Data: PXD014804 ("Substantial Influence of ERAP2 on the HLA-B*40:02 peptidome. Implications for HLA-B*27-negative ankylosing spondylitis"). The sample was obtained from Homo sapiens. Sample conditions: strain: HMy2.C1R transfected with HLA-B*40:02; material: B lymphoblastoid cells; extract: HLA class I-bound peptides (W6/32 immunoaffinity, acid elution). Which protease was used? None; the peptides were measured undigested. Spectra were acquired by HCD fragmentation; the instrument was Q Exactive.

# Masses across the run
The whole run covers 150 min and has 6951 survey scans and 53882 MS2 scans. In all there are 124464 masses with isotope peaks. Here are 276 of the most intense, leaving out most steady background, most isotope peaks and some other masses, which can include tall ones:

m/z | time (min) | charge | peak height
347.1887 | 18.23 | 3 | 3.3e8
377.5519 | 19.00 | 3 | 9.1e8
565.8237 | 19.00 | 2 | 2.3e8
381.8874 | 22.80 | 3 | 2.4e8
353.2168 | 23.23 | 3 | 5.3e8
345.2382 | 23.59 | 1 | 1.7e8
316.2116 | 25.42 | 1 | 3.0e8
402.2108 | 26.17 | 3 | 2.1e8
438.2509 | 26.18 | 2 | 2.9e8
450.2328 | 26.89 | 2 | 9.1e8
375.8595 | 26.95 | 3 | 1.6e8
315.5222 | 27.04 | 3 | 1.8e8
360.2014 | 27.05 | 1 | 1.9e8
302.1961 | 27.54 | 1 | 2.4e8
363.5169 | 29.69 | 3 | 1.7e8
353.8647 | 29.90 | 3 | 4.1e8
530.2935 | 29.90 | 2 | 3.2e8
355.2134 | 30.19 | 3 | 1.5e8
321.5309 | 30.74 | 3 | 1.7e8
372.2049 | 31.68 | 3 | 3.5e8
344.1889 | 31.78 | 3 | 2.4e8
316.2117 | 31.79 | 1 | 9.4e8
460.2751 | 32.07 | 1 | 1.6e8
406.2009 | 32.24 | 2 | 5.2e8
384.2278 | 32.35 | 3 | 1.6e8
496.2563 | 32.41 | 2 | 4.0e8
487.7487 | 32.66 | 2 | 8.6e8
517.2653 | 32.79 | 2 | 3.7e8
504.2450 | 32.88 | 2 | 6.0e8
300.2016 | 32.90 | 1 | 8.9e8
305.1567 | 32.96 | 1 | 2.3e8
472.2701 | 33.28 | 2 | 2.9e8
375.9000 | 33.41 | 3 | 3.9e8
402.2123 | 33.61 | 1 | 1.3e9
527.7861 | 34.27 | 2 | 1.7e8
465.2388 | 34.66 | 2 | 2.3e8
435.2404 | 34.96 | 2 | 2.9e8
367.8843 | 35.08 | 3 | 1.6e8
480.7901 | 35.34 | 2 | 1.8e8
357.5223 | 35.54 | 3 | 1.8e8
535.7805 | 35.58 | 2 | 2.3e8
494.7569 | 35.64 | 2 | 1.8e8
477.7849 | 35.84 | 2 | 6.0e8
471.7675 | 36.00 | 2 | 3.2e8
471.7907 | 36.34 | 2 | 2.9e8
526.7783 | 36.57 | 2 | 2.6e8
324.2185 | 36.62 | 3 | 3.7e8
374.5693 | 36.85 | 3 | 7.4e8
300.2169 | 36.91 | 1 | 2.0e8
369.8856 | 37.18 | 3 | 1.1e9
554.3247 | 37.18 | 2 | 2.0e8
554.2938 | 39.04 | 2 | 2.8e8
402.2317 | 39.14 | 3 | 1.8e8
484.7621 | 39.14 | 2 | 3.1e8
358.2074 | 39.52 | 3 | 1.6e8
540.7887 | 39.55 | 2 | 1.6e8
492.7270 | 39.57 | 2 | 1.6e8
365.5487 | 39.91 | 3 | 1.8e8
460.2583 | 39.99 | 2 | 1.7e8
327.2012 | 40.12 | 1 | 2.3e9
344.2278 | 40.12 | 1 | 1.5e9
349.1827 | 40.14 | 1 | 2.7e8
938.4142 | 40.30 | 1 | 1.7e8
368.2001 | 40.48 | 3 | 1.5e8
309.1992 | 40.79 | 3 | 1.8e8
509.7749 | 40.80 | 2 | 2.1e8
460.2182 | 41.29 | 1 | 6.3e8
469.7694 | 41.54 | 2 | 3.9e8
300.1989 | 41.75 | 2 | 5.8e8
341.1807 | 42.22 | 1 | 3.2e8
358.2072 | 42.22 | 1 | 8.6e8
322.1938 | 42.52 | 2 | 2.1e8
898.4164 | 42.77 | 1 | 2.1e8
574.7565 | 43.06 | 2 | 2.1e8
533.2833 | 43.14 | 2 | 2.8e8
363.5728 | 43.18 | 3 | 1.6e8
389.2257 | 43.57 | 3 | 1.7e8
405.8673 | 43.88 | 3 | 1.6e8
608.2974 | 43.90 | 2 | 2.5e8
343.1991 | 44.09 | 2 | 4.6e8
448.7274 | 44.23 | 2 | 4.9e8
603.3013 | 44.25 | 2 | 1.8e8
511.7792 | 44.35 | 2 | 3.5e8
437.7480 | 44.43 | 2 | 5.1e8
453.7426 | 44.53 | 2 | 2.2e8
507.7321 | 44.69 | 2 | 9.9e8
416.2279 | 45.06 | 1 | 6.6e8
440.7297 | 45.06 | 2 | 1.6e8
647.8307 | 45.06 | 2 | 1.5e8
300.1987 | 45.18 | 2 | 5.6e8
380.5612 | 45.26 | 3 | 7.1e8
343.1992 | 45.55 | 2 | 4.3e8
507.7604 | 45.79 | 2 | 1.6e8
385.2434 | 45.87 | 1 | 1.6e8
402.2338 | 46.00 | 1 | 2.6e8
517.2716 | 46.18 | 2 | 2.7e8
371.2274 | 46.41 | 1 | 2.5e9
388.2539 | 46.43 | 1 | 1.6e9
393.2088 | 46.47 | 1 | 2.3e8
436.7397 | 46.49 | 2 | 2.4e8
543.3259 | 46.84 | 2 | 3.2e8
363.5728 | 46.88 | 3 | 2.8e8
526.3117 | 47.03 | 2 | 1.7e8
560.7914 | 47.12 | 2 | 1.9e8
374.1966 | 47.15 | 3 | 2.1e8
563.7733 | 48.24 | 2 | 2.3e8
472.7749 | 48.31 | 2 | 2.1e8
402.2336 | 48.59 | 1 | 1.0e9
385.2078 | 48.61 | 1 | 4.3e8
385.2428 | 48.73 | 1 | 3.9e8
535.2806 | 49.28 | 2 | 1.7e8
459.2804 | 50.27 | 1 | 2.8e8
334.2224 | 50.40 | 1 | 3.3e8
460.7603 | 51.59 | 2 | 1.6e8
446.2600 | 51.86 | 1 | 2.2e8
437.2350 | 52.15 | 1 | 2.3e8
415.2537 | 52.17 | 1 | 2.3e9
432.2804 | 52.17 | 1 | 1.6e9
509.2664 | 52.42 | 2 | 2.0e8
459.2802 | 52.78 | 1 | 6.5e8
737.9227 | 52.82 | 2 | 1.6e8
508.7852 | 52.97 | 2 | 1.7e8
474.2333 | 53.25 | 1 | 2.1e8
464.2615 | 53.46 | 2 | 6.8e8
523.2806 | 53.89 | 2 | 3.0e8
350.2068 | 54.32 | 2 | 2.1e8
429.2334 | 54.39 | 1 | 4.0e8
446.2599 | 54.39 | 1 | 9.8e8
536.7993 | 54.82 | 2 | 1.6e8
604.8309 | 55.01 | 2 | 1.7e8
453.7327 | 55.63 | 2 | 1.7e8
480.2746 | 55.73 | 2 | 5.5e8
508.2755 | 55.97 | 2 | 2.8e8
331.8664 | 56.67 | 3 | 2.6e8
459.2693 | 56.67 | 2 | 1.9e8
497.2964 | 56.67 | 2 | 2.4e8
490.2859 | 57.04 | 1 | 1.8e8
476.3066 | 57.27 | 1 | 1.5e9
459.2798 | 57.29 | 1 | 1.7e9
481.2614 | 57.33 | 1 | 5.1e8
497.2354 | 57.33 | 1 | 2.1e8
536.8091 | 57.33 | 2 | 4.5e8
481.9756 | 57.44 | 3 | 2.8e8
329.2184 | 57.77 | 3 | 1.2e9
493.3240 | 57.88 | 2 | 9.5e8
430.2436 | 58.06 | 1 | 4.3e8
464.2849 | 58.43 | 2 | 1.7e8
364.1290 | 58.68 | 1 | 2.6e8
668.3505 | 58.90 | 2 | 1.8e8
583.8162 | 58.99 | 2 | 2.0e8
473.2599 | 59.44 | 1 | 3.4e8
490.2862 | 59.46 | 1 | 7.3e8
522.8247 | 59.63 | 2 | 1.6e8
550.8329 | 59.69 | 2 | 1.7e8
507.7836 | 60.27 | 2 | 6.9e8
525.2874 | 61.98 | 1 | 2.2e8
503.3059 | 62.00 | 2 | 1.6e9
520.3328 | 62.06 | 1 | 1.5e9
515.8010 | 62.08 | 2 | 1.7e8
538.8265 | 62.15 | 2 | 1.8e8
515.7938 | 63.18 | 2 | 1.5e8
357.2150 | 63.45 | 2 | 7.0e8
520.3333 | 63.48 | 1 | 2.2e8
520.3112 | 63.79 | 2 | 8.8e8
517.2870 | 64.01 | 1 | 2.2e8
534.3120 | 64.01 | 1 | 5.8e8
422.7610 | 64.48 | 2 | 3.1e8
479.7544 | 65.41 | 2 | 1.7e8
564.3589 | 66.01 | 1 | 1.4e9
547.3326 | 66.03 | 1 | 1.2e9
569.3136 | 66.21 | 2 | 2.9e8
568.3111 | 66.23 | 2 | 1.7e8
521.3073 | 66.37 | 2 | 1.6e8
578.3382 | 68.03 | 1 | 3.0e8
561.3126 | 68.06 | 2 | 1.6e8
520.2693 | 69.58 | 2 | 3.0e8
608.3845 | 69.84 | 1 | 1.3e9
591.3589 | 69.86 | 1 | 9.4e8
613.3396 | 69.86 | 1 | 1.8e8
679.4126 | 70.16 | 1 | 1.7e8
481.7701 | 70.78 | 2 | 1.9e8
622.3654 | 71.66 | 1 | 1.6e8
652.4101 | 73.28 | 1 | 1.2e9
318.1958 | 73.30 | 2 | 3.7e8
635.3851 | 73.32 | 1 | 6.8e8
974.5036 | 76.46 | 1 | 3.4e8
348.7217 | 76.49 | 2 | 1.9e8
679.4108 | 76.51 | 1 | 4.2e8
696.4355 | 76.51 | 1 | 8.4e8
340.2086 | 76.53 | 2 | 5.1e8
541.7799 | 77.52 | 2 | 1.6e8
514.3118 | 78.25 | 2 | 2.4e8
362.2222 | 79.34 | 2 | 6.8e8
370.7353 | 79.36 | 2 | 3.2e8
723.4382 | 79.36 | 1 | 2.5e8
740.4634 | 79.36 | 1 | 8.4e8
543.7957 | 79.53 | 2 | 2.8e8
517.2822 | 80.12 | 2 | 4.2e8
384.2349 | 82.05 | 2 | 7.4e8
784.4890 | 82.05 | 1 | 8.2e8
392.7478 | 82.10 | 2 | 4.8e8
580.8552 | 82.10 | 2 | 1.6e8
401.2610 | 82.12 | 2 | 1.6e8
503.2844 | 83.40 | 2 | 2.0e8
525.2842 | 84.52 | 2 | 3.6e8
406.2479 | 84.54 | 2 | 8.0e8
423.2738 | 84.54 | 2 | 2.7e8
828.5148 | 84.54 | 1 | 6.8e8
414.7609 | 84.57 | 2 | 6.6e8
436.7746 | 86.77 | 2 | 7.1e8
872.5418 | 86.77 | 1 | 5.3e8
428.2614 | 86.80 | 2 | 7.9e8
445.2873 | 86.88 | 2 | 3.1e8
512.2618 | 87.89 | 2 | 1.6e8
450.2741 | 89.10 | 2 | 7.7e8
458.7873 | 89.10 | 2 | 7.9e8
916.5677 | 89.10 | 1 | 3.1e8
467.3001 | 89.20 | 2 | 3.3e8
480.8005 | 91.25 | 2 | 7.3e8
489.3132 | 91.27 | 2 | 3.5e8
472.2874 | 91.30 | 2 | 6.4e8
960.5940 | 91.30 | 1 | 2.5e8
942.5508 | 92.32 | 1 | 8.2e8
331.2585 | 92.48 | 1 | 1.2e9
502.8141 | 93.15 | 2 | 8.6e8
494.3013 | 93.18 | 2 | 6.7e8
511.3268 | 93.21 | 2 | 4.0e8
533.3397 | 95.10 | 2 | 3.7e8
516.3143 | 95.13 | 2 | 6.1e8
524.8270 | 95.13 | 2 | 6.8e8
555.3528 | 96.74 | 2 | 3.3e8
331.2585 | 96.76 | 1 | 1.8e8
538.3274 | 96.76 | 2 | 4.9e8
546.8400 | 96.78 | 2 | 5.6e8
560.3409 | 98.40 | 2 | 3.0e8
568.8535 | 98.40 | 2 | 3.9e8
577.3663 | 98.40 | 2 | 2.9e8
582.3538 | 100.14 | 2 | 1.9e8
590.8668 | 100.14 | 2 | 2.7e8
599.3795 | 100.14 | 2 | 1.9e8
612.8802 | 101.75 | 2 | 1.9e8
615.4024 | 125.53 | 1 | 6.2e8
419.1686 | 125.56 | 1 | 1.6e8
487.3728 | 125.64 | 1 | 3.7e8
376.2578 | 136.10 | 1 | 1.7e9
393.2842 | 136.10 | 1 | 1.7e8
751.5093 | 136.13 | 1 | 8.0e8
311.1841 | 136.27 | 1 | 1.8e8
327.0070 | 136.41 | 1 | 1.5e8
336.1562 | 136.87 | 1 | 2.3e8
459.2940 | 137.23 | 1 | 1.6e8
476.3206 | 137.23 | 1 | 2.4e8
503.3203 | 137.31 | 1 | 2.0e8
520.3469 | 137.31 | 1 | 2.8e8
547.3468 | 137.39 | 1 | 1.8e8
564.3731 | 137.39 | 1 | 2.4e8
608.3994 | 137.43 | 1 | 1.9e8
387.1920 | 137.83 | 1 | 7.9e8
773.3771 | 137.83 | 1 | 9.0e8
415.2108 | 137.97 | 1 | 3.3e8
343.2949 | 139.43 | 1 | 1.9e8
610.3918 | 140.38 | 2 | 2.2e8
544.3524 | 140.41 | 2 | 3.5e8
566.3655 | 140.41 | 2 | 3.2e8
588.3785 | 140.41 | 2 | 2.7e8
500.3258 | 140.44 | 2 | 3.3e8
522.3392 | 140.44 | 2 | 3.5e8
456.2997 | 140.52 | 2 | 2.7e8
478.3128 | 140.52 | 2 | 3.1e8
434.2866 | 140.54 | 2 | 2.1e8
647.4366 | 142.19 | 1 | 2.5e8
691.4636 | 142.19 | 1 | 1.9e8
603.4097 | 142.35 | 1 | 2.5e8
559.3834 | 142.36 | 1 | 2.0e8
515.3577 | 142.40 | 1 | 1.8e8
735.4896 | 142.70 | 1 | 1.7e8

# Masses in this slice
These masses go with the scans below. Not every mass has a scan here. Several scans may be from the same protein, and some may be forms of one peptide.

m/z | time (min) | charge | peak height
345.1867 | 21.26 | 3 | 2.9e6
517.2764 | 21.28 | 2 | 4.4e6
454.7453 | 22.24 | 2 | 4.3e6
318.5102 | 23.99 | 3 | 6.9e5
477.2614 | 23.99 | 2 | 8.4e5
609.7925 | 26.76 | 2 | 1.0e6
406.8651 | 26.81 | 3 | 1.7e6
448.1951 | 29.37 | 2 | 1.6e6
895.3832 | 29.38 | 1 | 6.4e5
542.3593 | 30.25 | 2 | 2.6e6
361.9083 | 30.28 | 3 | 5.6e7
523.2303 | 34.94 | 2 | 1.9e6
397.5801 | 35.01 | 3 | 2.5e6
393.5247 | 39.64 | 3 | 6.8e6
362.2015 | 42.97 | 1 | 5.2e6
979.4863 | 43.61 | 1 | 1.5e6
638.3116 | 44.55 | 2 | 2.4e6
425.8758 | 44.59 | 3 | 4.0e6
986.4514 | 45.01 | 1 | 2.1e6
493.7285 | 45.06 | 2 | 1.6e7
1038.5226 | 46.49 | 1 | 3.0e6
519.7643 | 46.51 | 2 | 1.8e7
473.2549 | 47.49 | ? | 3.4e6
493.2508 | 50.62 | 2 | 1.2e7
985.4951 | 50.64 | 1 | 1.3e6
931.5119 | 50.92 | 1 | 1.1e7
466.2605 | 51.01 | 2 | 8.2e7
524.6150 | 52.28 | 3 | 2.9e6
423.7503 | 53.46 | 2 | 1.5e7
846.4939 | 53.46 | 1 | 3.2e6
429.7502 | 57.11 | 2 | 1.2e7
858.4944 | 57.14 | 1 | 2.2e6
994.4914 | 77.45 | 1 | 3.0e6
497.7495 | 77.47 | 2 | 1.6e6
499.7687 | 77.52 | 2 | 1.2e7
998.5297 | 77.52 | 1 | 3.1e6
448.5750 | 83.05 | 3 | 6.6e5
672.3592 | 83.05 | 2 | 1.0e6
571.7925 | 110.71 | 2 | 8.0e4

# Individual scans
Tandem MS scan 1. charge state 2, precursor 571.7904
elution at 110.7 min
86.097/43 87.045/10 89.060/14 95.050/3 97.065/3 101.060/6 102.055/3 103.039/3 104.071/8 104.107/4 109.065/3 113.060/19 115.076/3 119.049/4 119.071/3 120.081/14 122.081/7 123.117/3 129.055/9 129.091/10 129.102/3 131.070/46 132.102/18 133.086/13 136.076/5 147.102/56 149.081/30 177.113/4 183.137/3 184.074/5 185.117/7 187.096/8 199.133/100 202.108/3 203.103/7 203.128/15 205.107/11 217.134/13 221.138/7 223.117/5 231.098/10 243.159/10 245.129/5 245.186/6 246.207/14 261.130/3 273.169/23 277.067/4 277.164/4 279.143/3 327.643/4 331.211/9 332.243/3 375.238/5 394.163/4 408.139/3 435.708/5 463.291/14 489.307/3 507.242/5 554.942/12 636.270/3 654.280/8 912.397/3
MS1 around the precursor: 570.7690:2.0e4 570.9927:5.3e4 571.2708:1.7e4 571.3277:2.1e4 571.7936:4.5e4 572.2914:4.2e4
Peptide: TEYLM[Oxidation]PFLL
Confidence: high, 90%
From: Transmembrane protein 234 (TMEM234, Q8WY98)
Labelled peaks: 86.097 imm L/I, 132.102 y1, 120.081 imm F, 231.098 b2, 654.280 b5, 203.103 a2, 245.186 y2, 507.242 b4, 136.076 imm Y, 394.163 b3, 489.307 y4, 102.055 imm E, 636.270 b5-H2O

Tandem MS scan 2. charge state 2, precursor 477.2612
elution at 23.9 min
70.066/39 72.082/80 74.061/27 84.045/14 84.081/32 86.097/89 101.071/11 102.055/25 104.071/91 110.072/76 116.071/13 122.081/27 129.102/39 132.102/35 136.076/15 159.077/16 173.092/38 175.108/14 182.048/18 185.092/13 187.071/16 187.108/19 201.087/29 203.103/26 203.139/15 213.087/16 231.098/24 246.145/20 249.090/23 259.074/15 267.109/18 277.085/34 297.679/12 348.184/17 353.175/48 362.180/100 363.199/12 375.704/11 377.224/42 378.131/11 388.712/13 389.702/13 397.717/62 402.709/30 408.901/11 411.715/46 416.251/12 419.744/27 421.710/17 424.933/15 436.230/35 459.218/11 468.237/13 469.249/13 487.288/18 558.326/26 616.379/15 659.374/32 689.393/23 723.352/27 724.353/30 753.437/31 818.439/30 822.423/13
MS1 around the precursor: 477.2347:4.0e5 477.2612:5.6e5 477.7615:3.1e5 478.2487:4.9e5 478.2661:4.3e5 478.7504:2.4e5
Peptide: AEHRQTVL
Confidence: high, 95%
From: ATPase family AAA domain-containing protein 3A (ATAD3A, Q9NVI7)
Labelled peaks: 362.180 b6^2, 86.097 imm L/I, 72.082 imm V, 110.072 imm H, 353.175 b6-H2O^2, 411.715 b7^2, 377.224 y6^2, 173.092 a2, 132.102 y1, 753.437 y6, 402.709 b7-H2O^2, 201.087 b2, 723.352 b6, 74.061 imm T, 102.055 imm E, 616.379 y5, 84.045 imm E-H2O, 822.423 b7, 101.071 imm Q

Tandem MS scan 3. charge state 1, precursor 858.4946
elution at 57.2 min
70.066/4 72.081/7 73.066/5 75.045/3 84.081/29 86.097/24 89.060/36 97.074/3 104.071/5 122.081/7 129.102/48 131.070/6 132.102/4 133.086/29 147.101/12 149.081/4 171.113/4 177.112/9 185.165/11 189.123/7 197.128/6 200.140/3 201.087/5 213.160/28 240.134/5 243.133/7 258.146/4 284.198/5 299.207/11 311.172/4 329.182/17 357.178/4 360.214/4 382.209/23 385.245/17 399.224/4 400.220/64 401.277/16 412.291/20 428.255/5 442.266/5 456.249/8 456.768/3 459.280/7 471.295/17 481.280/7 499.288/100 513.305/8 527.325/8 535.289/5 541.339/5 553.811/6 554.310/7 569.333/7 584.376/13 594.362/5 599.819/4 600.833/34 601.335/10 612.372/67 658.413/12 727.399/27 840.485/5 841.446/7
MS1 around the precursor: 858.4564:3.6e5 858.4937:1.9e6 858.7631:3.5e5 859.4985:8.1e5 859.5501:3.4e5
Peptide: AEKAVIDL
Confidence: moderate, 80%
Runners-up: EAKAVIDI - very low, 15%
From: Splicing factor U2AF 35 kDa subunit (U2AF1, Q01081), if the peptide is right
Labelled peaks (first sequence): 499.288 b5, 612.372 b6, 400.220 b4, 84.081 imm K-NH3, 213.160 int(VI), 727.399 b7, 86.097 imm L/I, 382.209 b4-H2O, 412.291 int(KAVI), 329.182 b3, 471.295 a5, 584.376 a6, 658.413 y6, 299.207 int(KAV), 185.165 int(VI-CO), 481.280 b5-H2O, 72.081 imm V, 459.280 y4, 594.362 b6-H2O, 240.134 int(EK-H2O), 201.087 b2, 840.485 precursor-H2O, 284.198 int(AVI), 171.113 int(AV), 399.224 int(AVID), 132.102 y1, 360.214 y3, 258.146 int(EK), 200.140 int(KA)

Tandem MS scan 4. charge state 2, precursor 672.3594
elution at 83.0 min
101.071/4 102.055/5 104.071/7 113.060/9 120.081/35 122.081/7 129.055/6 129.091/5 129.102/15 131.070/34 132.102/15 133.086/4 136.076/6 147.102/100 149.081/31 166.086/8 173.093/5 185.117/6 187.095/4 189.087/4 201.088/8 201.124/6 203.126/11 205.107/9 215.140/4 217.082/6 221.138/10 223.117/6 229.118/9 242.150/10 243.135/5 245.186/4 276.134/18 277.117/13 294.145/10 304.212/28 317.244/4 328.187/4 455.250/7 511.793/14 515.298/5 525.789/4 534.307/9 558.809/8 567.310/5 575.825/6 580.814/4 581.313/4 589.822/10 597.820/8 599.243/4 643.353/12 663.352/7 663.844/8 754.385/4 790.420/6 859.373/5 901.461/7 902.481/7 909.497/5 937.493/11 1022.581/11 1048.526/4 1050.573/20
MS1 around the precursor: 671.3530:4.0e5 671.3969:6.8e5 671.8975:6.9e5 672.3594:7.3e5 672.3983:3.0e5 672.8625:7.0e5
Peptide: RETKQFFLQF
Confidence: very high, 99%
From: Splicing factor 3A subunit 2 (SF3A2, Q15428)
Labelled peaks: 120.081 imm F, 1050.573 b8, 276.134 y2-H2O, 277.117 y2-NH3, 643.353 b5, 937.493 b7, 1022.581 a8, 589.822 b9^2, 294.145 y2, 663.844 precursor-NH3^2, 166.086 y1, 663.352 precursor-H2O^2, 790.420 b6, 515.298 b4, 102.055 imm E, 909.497 a7, 525.789 b8^2, 581.313 b9-NH3^2, 580.814 b9-H2O^2, 101.071 imm Q

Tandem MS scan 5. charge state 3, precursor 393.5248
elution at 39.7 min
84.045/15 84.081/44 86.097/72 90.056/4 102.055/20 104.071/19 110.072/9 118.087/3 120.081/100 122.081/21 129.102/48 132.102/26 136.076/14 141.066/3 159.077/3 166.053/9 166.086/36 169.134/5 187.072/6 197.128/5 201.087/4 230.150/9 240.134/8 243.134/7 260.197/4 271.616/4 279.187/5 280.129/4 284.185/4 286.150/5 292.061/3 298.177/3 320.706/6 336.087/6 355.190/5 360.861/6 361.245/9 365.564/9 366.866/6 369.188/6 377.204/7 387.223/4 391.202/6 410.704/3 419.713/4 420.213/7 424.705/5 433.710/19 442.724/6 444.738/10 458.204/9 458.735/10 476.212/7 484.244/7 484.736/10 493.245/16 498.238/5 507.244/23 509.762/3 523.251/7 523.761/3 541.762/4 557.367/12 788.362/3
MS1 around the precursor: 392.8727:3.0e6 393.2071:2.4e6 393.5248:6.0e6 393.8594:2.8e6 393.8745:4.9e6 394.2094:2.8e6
Peptide: REKHGEEFF
Confidence: very high, 98%
From: Pre-mRNA-splicing factor SYF2 (SYF2, O95926)
Labelled peaks: 120.081 imm F, 84.081 imm K-NH3, 166.086 y1, 507.244 b8^2, 102.055 imm E, 433.710 b7^2, 84.045 imm E-H2O, 110.072 imm H, 369.188 b6^2, 424.705 b7-H2O^2, 498.238 b8-H2O^2, 286.150 b2

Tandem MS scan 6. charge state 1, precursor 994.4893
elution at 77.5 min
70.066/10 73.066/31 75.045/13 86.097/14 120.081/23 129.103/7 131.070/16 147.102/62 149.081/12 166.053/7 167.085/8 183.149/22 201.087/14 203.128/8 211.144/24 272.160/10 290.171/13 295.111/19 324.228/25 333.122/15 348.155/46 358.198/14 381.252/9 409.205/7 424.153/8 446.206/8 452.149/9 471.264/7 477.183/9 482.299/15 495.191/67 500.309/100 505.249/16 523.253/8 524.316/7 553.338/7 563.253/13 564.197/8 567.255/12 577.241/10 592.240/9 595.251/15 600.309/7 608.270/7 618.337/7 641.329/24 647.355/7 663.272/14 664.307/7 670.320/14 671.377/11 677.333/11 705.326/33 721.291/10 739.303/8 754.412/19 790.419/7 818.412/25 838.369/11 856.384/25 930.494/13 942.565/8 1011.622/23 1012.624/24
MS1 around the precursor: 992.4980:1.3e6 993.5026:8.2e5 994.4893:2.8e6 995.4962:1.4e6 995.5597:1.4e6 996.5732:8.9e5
Peptide: AEFM[Oxidation]PILGT
Confidence: very high, 99%
From: Transportin-2 (TNPO2, O14787)
Labelled peaks: 500.309 y5, 495.191 b4, 348.155 b3, 705.326 b6, 324.228 int(PIL), 818.412 b7, 641.329 b6-CH4SO, 120.081 imm F, 754.412 b7-CH4SO, 505.249 int(FM[Oxidation]PI), 482.299 y5-H2O, 201.087 b2, 86.097 imm L/I, 930.494 precursor-CH4SO, 290.171 y3, 677.333 a6, 272.160 y3-H2O, 70.066 imm P, 381.252 int(PILG), 592.240 b5, 477.183 b4-H2O, 424.153 int(EFM[Oxidation]), 790.419 a7, 471.264 int(M[Oxidation]PIL)

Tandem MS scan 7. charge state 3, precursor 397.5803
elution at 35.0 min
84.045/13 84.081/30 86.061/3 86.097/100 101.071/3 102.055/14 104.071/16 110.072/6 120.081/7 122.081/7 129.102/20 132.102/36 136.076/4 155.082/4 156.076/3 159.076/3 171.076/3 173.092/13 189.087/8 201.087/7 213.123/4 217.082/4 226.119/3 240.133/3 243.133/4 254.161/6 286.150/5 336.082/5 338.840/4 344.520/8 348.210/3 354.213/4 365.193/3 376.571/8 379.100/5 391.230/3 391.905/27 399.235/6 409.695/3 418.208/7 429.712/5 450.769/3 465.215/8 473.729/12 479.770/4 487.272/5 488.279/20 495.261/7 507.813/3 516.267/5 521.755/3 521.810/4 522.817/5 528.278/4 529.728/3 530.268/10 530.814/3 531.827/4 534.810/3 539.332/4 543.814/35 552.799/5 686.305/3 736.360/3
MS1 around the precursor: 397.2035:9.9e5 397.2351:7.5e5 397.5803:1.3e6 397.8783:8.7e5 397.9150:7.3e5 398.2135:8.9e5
Peptide: KEKKIREFI
Confidence: moderate, 70%
From: GTPase-activating protein and VPS9 domain-containing protein 1 (GAPVD1, Q14C86), if the peptide is right
Labelled peaks: 86.097 imm L/I, 132.102 y1, 84.081 imm K-NH3, 391.905 precursor-NH3^3, 102.055 imm E, 84.045 imm E-H2O, 120.081 imm F, 399.235 int(IRE), 522.817 y8-H2O^2, 521.810 b8-NH3^2, 531.827 y8^2, 240.133 b2-H2O

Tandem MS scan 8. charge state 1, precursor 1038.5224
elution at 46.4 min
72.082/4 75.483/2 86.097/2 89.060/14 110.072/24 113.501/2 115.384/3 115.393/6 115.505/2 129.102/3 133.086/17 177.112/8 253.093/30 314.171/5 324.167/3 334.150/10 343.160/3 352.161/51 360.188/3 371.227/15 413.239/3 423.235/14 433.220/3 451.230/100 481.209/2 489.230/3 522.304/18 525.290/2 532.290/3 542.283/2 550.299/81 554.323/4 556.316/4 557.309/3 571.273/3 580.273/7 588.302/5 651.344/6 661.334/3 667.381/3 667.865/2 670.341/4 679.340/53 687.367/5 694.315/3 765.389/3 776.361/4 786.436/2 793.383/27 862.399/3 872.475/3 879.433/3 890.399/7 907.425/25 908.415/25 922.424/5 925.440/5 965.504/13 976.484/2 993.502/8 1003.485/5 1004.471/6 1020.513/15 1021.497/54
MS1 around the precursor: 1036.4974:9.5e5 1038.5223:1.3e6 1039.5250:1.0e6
Peptide: HDVVVENNL
Confidence: very high, 99%
From: Replication factor C subunit 4 (RFC4, P35249)
Labelled peaks: 451.230 b4, 550.299 b5, 1021.497 precursor-NH3, 679.340 b6, 352.161 b3, 253.093 b2, 793.383 b7, 907.425 b8, 110.072 imm H, 522.304 a5, 1020.513 precursor-H2O, 423.235 a4, 890.399 b8-NH3, 651.344 a6, 588.302 y5, 314.171 int(DVV), 687.367 y6, 776.361 b7-NH3, 72.082 imm V, 670.341 y6-NH3, 324.167 a3, 413.239 int(DVVV), 879.433 a8, 765.389 a7, 360.188 y3, 571.273 y5-NH3, 343.160 int(VEN), 661.334 b6-H2O, 532.290 b5-H2O, 489.230 y4, 433.220 b4-H2O, 86.097 imm L/I, 786.436 y7

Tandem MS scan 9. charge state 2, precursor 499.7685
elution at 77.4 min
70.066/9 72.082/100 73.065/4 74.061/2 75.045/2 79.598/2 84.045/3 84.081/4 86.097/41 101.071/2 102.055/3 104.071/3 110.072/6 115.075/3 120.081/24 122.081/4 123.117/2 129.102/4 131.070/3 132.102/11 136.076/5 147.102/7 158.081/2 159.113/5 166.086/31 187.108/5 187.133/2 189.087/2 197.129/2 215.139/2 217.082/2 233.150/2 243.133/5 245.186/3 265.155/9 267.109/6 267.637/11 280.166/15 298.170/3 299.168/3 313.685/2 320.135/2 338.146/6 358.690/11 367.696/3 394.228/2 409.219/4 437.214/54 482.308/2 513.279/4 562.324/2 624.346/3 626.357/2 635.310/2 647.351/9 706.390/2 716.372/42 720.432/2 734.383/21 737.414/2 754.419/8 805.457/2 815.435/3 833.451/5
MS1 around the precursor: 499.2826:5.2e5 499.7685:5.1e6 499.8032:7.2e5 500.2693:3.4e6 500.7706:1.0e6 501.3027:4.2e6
Peptide: HEAVPLSVF
Confidence: very high, 99%
From: Tubulin polyglutamylase complex subunit 1 (TPGS1, Q6ZTW0)
Labelled peaks: 72.082 imm V, 437.214 b4, 716.372 b7-H2O, 86.097 imm L/I, 166.086 y1, 120.081 imm F, 734.383 b7, 358.690 b7-H2O^2, 267.637 b5^2, 70.066 imm P, 265.155 y2, 647.351 b6, 110.072 imm H, 267.109 b2, 338.146 b3, 187.108 int(SV), 833.451 b8, 159.113 int(SV-CO), 409.219 a4, 815.435 b8-H2O, 102.055 imm E, 84.045 imm E-H2O, 367.696 b7^2, 706.390 a7, 562.324 y5, 197.129 int(VP), 805.457 a8, 320.135 b3-H2O

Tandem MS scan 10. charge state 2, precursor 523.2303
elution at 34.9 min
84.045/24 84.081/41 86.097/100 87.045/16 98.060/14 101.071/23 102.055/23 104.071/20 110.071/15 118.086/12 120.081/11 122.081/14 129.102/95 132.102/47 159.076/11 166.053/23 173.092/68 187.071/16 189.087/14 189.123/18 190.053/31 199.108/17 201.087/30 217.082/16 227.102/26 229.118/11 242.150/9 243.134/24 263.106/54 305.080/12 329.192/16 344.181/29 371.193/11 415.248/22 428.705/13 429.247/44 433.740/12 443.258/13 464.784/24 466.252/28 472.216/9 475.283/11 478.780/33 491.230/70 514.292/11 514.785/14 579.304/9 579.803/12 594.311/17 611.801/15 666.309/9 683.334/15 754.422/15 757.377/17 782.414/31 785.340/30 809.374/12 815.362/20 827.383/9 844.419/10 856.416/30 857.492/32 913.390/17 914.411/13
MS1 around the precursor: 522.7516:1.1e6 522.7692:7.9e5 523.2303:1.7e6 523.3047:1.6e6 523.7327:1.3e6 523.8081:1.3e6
Peptide: [Acetyl]-M[Oxidation]DFQHRPG
Confidence: very high, 99%
From: Splicing factor 3A subunit 2 (SF3A2, Q15428)
Labelled peaks: 491.230 precursor-CH4SO^2, 173.092 y2, 190.053 b1, 466.252 y4, 84.045 imm Q-NH3, 101.071 imm Q, 594.311 y5, 329.192 y3, 110.071 imm H, 428.705 y7^2, 305.080 b2, 809.374 b6-CH4SO, 120.081 imm F, 371.193 y6^2

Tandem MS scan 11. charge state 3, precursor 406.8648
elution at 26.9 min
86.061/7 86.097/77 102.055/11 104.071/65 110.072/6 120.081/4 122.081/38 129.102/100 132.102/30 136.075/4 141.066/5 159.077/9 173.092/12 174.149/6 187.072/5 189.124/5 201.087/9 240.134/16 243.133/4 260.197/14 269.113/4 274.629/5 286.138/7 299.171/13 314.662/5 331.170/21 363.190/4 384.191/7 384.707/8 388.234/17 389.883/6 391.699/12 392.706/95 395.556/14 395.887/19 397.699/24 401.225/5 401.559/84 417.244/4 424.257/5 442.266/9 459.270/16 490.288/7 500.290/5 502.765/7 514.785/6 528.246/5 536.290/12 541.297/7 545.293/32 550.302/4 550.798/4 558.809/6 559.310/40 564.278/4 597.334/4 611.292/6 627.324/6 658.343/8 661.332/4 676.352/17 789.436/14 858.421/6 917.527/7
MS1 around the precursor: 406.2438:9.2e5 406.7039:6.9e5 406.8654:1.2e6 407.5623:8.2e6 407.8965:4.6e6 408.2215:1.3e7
Peptide: GEKENPM[Oxidation]REL
Confidence: very high, 99%
From: Large ribosomal subunit protein uL5 (RPL11, P62913)
Labelled peaks: 86.097 imm L/I, 132.102 y1, 331.170 y5^2, 299.171 y5-CH4SO^2, 102.055 imm E, 159.077 a2, 187.072 b2, 661.332 y5, 417.244 y3, 597.334 y5-CH4SO, 243.133 y2-H2O, 564.278 y4

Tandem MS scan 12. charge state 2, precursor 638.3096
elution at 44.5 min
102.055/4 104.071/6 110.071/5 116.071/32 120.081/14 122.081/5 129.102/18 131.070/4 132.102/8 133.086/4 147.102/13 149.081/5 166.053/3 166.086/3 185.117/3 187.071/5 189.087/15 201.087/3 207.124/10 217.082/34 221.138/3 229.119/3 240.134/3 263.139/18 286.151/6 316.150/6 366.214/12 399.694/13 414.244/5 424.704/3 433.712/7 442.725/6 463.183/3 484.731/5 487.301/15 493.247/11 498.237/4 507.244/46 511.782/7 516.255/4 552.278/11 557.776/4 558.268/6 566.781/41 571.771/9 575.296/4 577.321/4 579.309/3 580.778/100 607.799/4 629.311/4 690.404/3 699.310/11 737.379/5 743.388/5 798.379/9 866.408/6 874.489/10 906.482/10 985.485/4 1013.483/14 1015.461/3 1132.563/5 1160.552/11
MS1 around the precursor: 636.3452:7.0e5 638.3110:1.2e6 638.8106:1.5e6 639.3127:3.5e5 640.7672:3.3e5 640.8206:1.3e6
Compared with scan 5, this peptide measures about 97.05 Da heavier. The peaks in common include that scan's b2, b7^2 and b8^2. Shifted by that mass: that scan's y1 to 263.139 (y2 here).
Peptide: REKHGEEFFP
Confidence: very high, 99%
From: Pre-mRNA-splicing factor SYF2 (SYF2, O95926)
Labelled peaks: 580.778 b9^2, 507.244 b8^2, 116.071 y1, 263.139 y2, 120.081 imm F, 1013.483 b8, 1160.552 b9, 571.771 b9-H2O^2, 433.712 b7^2, 866.408 b7, 286.151 b2, 187.071 int(GE), 110.071 imm H, 414.244 b3, 985.485 a8, 498.237 b8-H2O^2, 629.311 precursor-H2O^2, 102.055 imm E, 463.183 int(GEEF), 424.704 b7-H2O^2

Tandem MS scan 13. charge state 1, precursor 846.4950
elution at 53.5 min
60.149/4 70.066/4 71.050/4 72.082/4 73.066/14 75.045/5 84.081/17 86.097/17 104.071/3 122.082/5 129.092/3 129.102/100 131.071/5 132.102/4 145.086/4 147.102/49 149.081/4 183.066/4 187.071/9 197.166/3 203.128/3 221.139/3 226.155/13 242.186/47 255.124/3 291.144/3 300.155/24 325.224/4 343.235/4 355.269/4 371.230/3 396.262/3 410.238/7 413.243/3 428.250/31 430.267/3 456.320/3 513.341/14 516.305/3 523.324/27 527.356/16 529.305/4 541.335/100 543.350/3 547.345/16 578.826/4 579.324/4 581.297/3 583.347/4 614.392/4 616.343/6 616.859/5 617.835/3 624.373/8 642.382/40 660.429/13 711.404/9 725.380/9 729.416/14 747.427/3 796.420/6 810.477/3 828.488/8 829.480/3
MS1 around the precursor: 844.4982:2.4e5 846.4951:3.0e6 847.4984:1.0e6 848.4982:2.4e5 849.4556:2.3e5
Peptide: GELKITSV
Confidence: very high, 99%
From: Proto-oncogene vav (VAV1, P15498)
Labelled peaks: 541.335 b5, 242.186 int(LK), 642.382 b6, 428.250 b4, 523.324 b5-H2O, 300.155 b3, 84.081 imm K-NH3, 86.097 imm L/I, 547.345 y5, 513.341 a5, 729.416 b7, 660.429 y6, 187.071 b2, 711.404 b7-H2O, 624.373 b6-H2O, 828.488 precursor-H2O, 410.238 b4-H2O, 72.082 imm V, 355.269 int(LKI), 325.224 int(KIT-H2O), 343.235 int(KIT), 371.230 int(ELK), 456.320 int(LKIT), 430.267 int(KITS)

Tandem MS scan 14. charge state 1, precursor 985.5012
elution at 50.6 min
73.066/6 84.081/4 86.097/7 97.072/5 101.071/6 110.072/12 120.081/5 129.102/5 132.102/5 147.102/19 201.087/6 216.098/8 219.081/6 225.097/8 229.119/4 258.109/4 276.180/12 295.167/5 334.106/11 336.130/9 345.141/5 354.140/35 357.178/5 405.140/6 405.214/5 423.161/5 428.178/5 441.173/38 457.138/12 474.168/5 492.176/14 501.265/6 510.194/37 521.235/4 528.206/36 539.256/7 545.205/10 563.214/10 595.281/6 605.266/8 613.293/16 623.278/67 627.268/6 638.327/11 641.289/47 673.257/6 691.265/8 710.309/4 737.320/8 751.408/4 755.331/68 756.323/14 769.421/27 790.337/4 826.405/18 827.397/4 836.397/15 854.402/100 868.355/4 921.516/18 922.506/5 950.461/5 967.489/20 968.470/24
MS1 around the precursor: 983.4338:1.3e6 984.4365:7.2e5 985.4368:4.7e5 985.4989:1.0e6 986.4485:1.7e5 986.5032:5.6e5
Peptide: SEHSSINVL
Confidence: high, 90%
From: Afadin- and alpha-actinin-binding protein (SSX2IP, Q9Y2D8)
Labelled peaks: 854.402 b8, 755.331 b7, 623.278 b6-H2O, 641.289 b6, 441.173 b4, 510.194 b5-H2O, 528.206 b5, 354.140 b3, 769.421 y7, 968.470 precursor-NH3, 967.489 precursor-H2O, 826.405 a8, 613.293 a6, 836.397 b8-H2O, 110.072 imm H, 737.320 b7-H2O, 225.097 int(HS), 86.097 imm L/I, 132.102 y1, 423.161 b4-H2O, 751.408 y7-H2O

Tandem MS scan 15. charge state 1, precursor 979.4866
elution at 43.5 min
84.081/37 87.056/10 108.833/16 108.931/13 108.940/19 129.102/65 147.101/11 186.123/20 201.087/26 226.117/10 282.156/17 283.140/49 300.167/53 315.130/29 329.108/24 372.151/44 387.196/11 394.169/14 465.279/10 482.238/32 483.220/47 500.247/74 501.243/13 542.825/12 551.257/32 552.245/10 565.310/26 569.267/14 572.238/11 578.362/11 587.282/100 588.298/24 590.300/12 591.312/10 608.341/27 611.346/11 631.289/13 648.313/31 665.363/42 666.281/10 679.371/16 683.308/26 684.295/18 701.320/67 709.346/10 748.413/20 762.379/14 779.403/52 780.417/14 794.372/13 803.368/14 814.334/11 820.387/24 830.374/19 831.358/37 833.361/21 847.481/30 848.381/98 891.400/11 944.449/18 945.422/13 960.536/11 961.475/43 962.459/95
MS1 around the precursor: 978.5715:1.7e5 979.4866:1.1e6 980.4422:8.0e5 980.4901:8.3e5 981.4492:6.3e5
Peptide: AENGKSNFL
Confidence: very high, 99%
From: Beta-2-microglobulin (B2M, P61769)
Labelled peaks: 587.282 b6, 962.459 precursor-NH3, 500.247 b5, 701.320 b7, 300.167 int(NGK), 779.403 y7, 483.220 b5-NH3, 372.151 b4, 961.475 precursor-H2O, 665.363 y6, 84.081 imm K-NH3, 831.358 b8-NH3, 482.238 b5-H2O, 315.130 b3, 608.341 y5, 683.308 b7-H2O, 201.087 b2, 186.123 int(GK), 830.374 b8-H2O, 684.295 b7-NH3, 569.267 b6-H2O, 762.379 y7-NH3, 387.196 int(NGKS), 87.056 imm N, 591.312 y5-NH3

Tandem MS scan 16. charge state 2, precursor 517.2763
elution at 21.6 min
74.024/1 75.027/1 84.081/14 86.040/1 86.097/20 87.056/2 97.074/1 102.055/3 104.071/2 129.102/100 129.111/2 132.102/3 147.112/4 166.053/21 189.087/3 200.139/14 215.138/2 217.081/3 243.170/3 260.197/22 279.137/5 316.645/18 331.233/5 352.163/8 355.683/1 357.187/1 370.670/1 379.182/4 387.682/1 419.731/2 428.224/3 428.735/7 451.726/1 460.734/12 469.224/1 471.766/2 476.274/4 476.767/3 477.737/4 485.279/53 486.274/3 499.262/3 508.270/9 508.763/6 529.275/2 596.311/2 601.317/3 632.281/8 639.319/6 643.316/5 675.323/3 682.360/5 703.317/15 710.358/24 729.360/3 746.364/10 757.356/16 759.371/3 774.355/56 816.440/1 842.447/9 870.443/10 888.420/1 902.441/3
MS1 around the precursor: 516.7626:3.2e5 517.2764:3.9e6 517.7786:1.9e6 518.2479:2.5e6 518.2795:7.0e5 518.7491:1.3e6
Peptide: REAQM[Oxidation]AAKL
Confidence: very high, 99%
From: Stathmin (STMN1, P16949)
Labelled peaks: 774.355 b7, 485.279 precursor-CH4SO^2, 710.358 b7-CH4SO, 260.197 y2, 86.097 imm L/I, 316.645 b5^2, 703.317 b6, 84.081 imm K-NH3, 746.364 a7, 508.270 precursor-H2O^2, 632.281 b5, 352.163 b6^2, 508.763 precursor-NH3^2, 639.319 b6-CH4SO, 331.233 y3, 243.170 y2-NH3, 675.323 a6, 132.102 y1, 902.441 b8, 102.055 imm E, 357.187 b3, 451.726 b8^2, 387.682 b7^2
Probable second peptide in the scan: REAATNNLM[Oxidation], 2+, precursor 518.25. Ions: 166.053 y1, 279.137 y2, 428.224 b4, 529.275 b5, 643.316 b6, 757.356 b7, 870.443 b8

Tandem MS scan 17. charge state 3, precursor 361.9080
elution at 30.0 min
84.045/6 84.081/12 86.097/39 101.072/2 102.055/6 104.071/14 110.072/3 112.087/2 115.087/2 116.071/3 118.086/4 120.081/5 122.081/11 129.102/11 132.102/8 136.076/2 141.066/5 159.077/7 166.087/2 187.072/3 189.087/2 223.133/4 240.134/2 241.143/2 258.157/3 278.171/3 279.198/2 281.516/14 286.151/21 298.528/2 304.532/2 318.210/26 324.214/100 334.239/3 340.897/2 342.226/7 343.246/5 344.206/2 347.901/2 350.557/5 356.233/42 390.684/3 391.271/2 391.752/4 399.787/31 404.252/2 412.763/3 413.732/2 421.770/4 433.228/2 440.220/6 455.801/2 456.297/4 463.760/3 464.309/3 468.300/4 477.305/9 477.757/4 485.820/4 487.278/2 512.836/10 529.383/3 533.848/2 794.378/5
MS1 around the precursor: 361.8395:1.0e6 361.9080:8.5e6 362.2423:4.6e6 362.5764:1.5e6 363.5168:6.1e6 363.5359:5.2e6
Peptide: RELRIRKL
Confidence: very high, 99%
From: Large ribosomal subunit protein uL5 (RPL11, P62913)
Labelled peaks: 356.233 precursor-NH3^3, 86.097 imm L/I, 399.787 y6^2, 286.151 b2, 84.081 imm K-NH3, 132.102 y1, 102.055 imm E, 84.045 imm E-H2O, 343.246 y5^2, 468.300 b7-NH3^2, 258.157 a2, 412.763 b6^2, 529.383 y4, 278.171 b4^2, 464.309 y7^2, 112.087 imm R-NH3, 391.271 y6-NH3^2, 404.252 b6-NH3^2

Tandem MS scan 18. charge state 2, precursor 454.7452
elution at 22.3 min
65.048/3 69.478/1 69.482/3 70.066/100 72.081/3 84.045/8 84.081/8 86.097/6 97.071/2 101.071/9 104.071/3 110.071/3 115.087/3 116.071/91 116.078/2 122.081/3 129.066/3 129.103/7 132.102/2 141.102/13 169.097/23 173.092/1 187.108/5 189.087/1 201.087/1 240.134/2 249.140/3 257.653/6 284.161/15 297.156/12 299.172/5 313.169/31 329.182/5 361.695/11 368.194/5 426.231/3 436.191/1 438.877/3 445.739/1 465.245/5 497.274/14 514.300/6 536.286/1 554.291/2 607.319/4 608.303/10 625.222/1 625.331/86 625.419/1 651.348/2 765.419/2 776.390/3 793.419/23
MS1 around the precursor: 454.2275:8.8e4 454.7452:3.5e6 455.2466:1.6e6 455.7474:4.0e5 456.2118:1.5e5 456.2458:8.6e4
Peptide: KEAPAQPAP
Confidence: very high, 99%
From: Splicing factor 3A subunit 2 (SF3A2, Q15428)
Labelled peaks: 70.066 imm P, 116.071 y1, 625.331 b6, 313.169 b6^2, 793.419 b8, 169.097 y2-H2O, 284.161 y3, 497.274 b5, 297.156 int(PAQ), 361.695 b7^2, 608.303 b6-NH3, 101.071 imm Q, 84.081 imm K-NH3, 84.045 imm E-H2O, 465.245 int(PAQPA), 187.108 y2, 368.194 int(APAQ), 329.182 b3, 607.319 b6-H2O, 426.231 b4, 249.140 b5^2, 776.390 b8-NH3, 651.348 y7, 240.134 b2-H2O, 445.739 precursor-H2O^2, 201.087 int(EA), 173.092 int(EA-CO)

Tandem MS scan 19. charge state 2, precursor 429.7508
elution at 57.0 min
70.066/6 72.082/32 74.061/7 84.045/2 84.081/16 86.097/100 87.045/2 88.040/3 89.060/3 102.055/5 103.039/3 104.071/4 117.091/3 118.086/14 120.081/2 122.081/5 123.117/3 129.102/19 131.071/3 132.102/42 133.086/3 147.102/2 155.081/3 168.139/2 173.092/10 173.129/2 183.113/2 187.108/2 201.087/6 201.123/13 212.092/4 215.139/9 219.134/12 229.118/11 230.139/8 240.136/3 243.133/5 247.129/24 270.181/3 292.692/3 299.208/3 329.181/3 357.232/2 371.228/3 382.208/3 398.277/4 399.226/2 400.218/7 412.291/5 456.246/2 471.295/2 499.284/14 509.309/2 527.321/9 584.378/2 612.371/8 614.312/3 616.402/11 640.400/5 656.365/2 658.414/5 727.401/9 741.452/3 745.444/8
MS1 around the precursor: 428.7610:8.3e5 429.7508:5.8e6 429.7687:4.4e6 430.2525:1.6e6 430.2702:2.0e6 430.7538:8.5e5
Peptide: AEKAVIDL
Confidence: high, 95%
From: Splicing factor U2AF 35 kDa subunit (U2AF1, Q01081)
Labelled peaks: 86.097 imm L/I, 132.102 y1, 72.082 imm V, 247.129 y2, 84.081 imm K-NH3, 499.284 b5, 229.118 y2-H2O, 173.092 a2, 727.401 b7, 612.371 b6, 400.218 b4, 201.087 b2, 658.414 y6, 102.055 imm E, 412.291 int(KAVI), 640.400 y6-H2O, 382.208 b4-H2O, 299.208 int(KAV), 329.181 b3, 88.040 imm D, 399.226 int(AVID), 471.295 a5, 584.378 a6, 84.045 imm E-H2O
Probable second peptide in the scan: LEKLGVTV, 2+, precursor 429.77. Ions: 118.086 y1, 219.134 y2, 243.133 b2, 371.228 b3, 616.402 y6, 741.452 b7, 745.444 y7

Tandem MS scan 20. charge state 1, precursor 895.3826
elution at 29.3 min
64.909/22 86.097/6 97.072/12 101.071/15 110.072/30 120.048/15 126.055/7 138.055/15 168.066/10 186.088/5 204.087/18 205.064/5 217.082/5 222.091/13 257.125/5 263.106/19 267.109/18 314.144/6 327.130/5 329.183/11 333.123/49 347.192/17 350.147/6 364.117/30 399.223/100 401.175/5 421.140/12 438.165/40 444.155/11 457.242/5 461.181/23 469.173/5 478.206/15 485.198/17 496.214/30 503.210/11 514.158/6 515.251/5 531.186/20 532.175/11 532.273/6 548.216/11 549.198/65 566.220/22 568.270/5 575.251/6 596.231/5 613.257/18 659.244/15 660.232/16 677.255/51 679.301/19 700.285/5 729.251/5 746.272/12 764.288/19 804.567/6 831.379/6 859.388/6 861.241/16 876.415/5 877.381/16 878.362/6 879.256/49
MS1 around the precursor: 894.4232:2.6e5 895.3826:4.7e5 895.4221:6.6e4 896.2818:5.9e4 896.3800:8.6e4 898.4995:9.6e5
Peptide: SEM[Oxidation]GQQSL
Confidence: very high, 99%
From: Splicing factor 3A subunit 2 (SF3A2, Q15428)
Labelled peaks: 549.198 b5, 677.255 b6, 333.123 int(M[Oxidation]GQ), 364.117 b3, 461.181 int(M[Oxidation]GQQ), 531.186 b5-H2O, 764.288 b7, 613.257 b6-CH4SO, 485.198 b5-CH4SO, 347.192 y3, 660.232 b6-NH3, 877.381 precursor-H2O, 659.244 b6-H2O, 101.071 imm Q, 746.272 b7-H2O, 421.140 b4, 329.183 y3-H2O, 532.175 b5-NH3, 86.097 imm L/I, 878.362 precursor-NH3, 532.273 y5, 314.144 int(GQQ), 831.379 precursor-CH4SO, 515.251 y5-NH3, 401.175 int(GQQS), 217.082 b2, 700.285 b7-CH4SO, 457.242 y4-H2O

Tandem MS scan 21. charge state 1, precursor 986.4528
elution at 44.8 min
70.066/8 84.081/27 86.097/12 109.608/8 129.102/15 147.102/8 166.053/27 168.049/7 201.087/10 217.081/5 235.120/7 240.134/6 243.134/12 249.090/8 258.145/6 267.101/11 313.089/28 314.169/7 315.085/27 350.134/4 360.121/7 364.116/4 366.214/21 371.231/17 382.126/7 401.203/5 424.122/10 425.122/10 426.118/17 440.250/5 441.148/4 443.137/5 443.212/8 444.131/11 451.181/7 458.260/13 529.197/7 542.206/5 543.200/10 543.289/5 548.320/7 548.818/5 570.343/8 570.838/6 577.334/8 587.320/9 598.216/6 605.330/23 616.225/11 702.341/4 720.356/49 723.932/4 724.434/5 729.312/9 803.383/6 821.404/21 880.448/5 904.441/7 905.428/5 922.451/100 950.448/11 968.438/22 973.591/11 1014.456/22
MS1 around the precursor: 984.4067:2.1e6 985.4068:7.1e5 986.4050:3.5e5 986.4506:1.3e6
Peptide: KEISFDTM[Oxidation]
Confidence: very high, 99%
From: Eukaryotic translation initiation factor 3 subunit M (EIF3M, Q7L2H7)
Labelled peaks: 922.451 precursor-CH4SO, 720.356 b6, 84.081 imm K-NH3, 166.053 y1, 605.330 b5, 968.438 precursor-H2O, 821.404 b7, 371.231 b3, 458.260 b4, 86.097 imm L/I, 267.101 y2, 616.225 y5, 587.320 b5-H2O, 729.312 y6, 577.334 a5, 249.090 y2-H2O, 529.197 y4, 382.126 y3, 451.181 int(SFDT), 258.145 b2, 598.216 y5-H2O, 440.250 b4-H2O, 364.116 y3-H2O, 702.341 b6-H2O, 350.134 int(SFD)

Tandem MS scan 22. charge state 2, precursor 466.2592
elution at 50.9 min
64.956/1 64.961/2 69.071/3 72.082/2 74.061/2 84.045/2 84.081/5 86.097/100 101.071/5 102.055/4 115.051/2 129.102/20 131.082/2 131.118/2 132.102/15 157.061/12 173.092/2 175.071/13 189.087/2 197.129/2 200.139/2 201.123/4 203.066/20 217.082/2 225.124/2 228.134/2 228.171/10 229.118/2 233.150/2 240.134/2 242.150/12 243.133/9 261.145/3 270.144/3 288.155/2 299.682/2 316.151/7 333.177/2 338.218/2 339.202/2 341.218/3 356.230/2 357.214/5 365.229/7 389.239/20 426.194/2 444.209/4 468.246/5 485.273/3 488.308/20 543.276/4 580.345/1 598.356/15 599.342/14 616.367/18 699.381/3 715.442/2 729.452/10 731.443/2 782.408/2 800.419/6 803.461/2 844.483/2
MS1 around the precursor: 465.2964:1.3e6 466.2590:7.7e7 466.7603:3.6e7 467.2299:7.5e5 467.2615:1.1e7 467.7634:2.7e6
Peptide: SDIQVKEL
Confidence: very high, 99%
From: Stathmin (STMN1, P16949)
Labelled peaks: 86.097 imm L/I, 203.066 b2, 389.239 y3, 488.308 y4, 616.367 y5, 132.102 y1, 598.356 y5-H2O, 599.342 y5-NH3, 175.071 a2, 242.150 int(IQ), 729.452 y6, 228.171 int(VK), 243.133 y2-H2O, 365.229 y6^2, 316.151 b3, 800.419 b7, 84.081 imm K-NH3, 101.071 imm Q, 357.214 int(VKE), 444.209 b4, 201.123 int(DI-CO), 543.276 b5, 102.055 imm E, 261.145 y2, 341.218 int(IQV), 485.273 int(QVKE), 782.408 b7-H2O, 84.045 imm E-H2O, 72.082 imm V, 356.230 int(QVK), 288.155 a3, 844.483 y7, 299.682 y5-H2O^2, 228.134 int(QV), 339.202 int(VKE-H2O), 229.118 int(DI), 426.194 b4-H2O, 200.139 int(QV-CO)

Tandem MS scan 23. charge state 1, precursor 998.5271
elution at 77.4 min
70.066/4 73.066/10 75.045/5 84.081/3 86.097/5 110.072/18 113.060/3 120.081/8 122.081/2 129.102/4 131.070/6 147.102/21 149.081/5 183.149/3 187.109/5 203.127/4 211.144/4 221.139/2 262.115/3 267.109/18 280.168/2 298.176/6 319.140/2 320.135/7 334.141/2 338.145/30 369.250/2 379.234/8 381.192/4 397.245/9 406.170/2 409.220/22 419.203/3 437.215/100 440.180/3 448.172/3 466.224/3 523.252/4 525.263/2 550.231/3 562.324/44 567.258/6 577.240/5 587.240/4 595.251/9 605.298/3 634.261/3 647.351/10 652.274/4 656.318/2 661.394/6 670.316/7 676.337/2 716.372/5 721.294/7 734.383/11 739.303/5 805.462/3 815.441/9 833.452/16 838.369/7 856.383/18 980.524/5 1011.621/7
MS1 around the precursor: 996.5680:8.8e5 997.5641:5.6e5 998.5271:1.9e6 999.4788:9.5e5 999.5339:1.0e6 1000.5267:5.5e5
The same neutral mass as scan 9, at another charge and at about the same time. Recurring here: that scan's b2, b3, b4, b6, b7, b8 and y5.
Peptide: HEAVPLSVF
Confidence: very high, 99%
From: Tubulin polyglutamylase complex subunit 1 (TPGS1, Q6ZTW0)
Labelled peaks: 437.215 b4, 562.324 y5, 338.145 b3, 409.220 a4, 267.109 b2, 110.072 imm H, 833.452 b8, 734.383 b7, 647.351 b6, 397.245 int(VPLS), 815.441 b8-H2O, 120.081 imm F, 298.176 int(PLS), 661.394 y6, 716.372 b7-H2O, 86.097 imm L/I, 187.109 int(SV), 980.524 precursor-H2O, 211.144 int(PL), 70.066 imm P, 805.462 a8, 183.149 int(PL-CO), 419.203 b4-H2O

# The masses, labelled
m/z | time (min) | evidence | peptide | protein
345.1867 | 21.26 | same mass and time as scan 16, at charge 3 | REAQM[Oxidation]AAKL | STMN1
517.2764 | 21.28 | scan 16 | REAQM[Oxidation]AAKL | STMN1
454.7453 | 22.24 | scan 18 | KEAPAQPAP | SF3A2
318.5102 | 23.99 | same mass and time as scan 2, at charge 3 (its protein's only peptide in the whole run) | AEHRQTVL | ATAD3A (rests on one peptide)
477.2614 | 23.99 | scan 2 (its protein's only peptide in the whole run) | AEHRQTVL | ATAD3A (rests on one peptide)
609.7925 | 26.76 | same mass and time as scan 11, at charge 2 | GEKENPM[Oxidation]REL | RPL11
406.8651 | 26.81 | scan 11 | GEKENPM[Oxidation]REL | RPL11
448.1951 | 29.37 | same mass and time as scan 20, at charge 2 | SEM[Oxidation]GQQSL | SF3A2
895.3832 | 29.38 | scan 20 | SEM[Oxidation]GQQSL | SF3A2
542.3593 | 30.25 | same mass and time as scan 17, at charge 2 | RELRIRKL | RPL11
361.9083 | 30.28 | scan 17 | RELRIRKL | RPL11
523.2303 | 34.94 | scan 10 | [Acetyl]-M[Oxidation]DFQHRPG | SF3A2
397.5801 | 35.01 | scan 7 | KEKKIREFI (uncertain) | GAPVD1, if the peptide is right
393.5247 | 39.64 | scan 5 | REKHGEEFF | SYF2
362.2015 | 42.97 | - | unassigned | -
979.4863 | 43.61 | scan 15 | AENGKSNFL | B2M
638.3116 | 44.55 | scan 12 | REKHGEEFFP | SYF2
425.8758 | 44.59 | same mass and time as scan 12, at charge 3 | REKHGEEFFP | SYF2
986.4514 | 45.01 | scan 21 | KEISFDTM[Oxidation] | EIF3M
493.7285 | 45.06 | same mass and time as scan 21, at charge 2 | KEISFDTM[Oxidation] | EIF3M
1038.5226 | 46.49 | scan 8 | HDVVVENNL | RFC4
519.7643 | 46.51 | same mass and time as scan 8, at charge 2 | HDVVVENNL | RFC4
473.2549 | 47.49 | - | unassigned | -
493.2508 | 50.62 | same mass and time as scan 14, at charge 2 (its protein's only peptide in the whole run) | SEHSSINVL | SSX2IP (rests on one peptide)
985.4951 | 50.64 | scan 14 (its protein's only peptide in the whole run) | SEHSSINVL | SSX2IP (rests on one peptide)
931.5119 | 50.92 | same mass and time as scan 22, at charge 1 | SDIQVKEL | STMN1
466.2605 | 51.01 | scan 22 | SDIQVKEL | STMN1
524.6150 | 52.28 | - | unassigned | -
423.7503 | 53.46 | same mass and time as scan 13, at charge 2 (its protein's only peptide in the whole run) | GELKITSV | VAV1 (rests on one peptide)
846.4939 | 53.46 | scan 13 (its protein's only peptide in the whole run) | GELKITSV | VAV1 (rests on one peptide)
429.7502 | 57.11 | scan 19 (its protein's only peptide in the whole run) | AEKAVIDL | U2AF1 (rests on one peptide)
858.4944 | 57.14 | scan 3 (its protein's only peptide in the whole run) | AEKAVIDL (uncertain) | U2AF1, if the peptide is right (rests on one peptide)
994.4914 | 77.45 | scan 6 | AEFM[Oxidation]PILGT | TNPO2
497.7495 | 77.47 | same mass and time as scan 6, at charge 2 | AEFM[Oxidation]PILGT | TNPO2
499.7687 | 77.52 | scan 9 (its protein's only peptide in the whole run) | HEAVPLSVF | TPGS1 (rests on one peptide)
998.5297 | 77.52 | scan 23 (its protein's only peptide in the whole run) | HEAVPLSVF | TPGS1 (rests on one peptide)
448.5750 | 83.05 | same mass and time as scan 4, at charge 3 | RETKQFFLQF | SF3A2
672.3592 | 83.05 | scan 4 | RETKQFFLQF | SF3A2
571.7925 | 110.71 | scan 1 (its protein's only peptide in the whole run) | TEYLM[Oxidation]PFLL | TMEM234 (rests on one peptide)

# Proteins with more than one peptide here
- Scans 4, 10, 18 and 20: 4 peptides of Splicing factor 3A subunit 2 (SF3A2, Q15428). These scans cover residues 1-8, 91-99, 125-132 and 201-210 of its 464 residues.
- Scans 5 and 12: 2 peptides of Pre-mRNA-splicing factor SYF2 (SYF2, O95926). These scans cover residues 153-162 of its 243 residues.
- Scans 11 and 17: 2 peptides of Large ribosomal subunit protein uL5 (RPL11, P62913). These scans cover residues 6-20 of its 178 residues.
- Scans 16 and 22: 2 peptides of Stathmin (STMN1, P16949). These scans cover residues 4-11 and 112-120 of its 149 residues.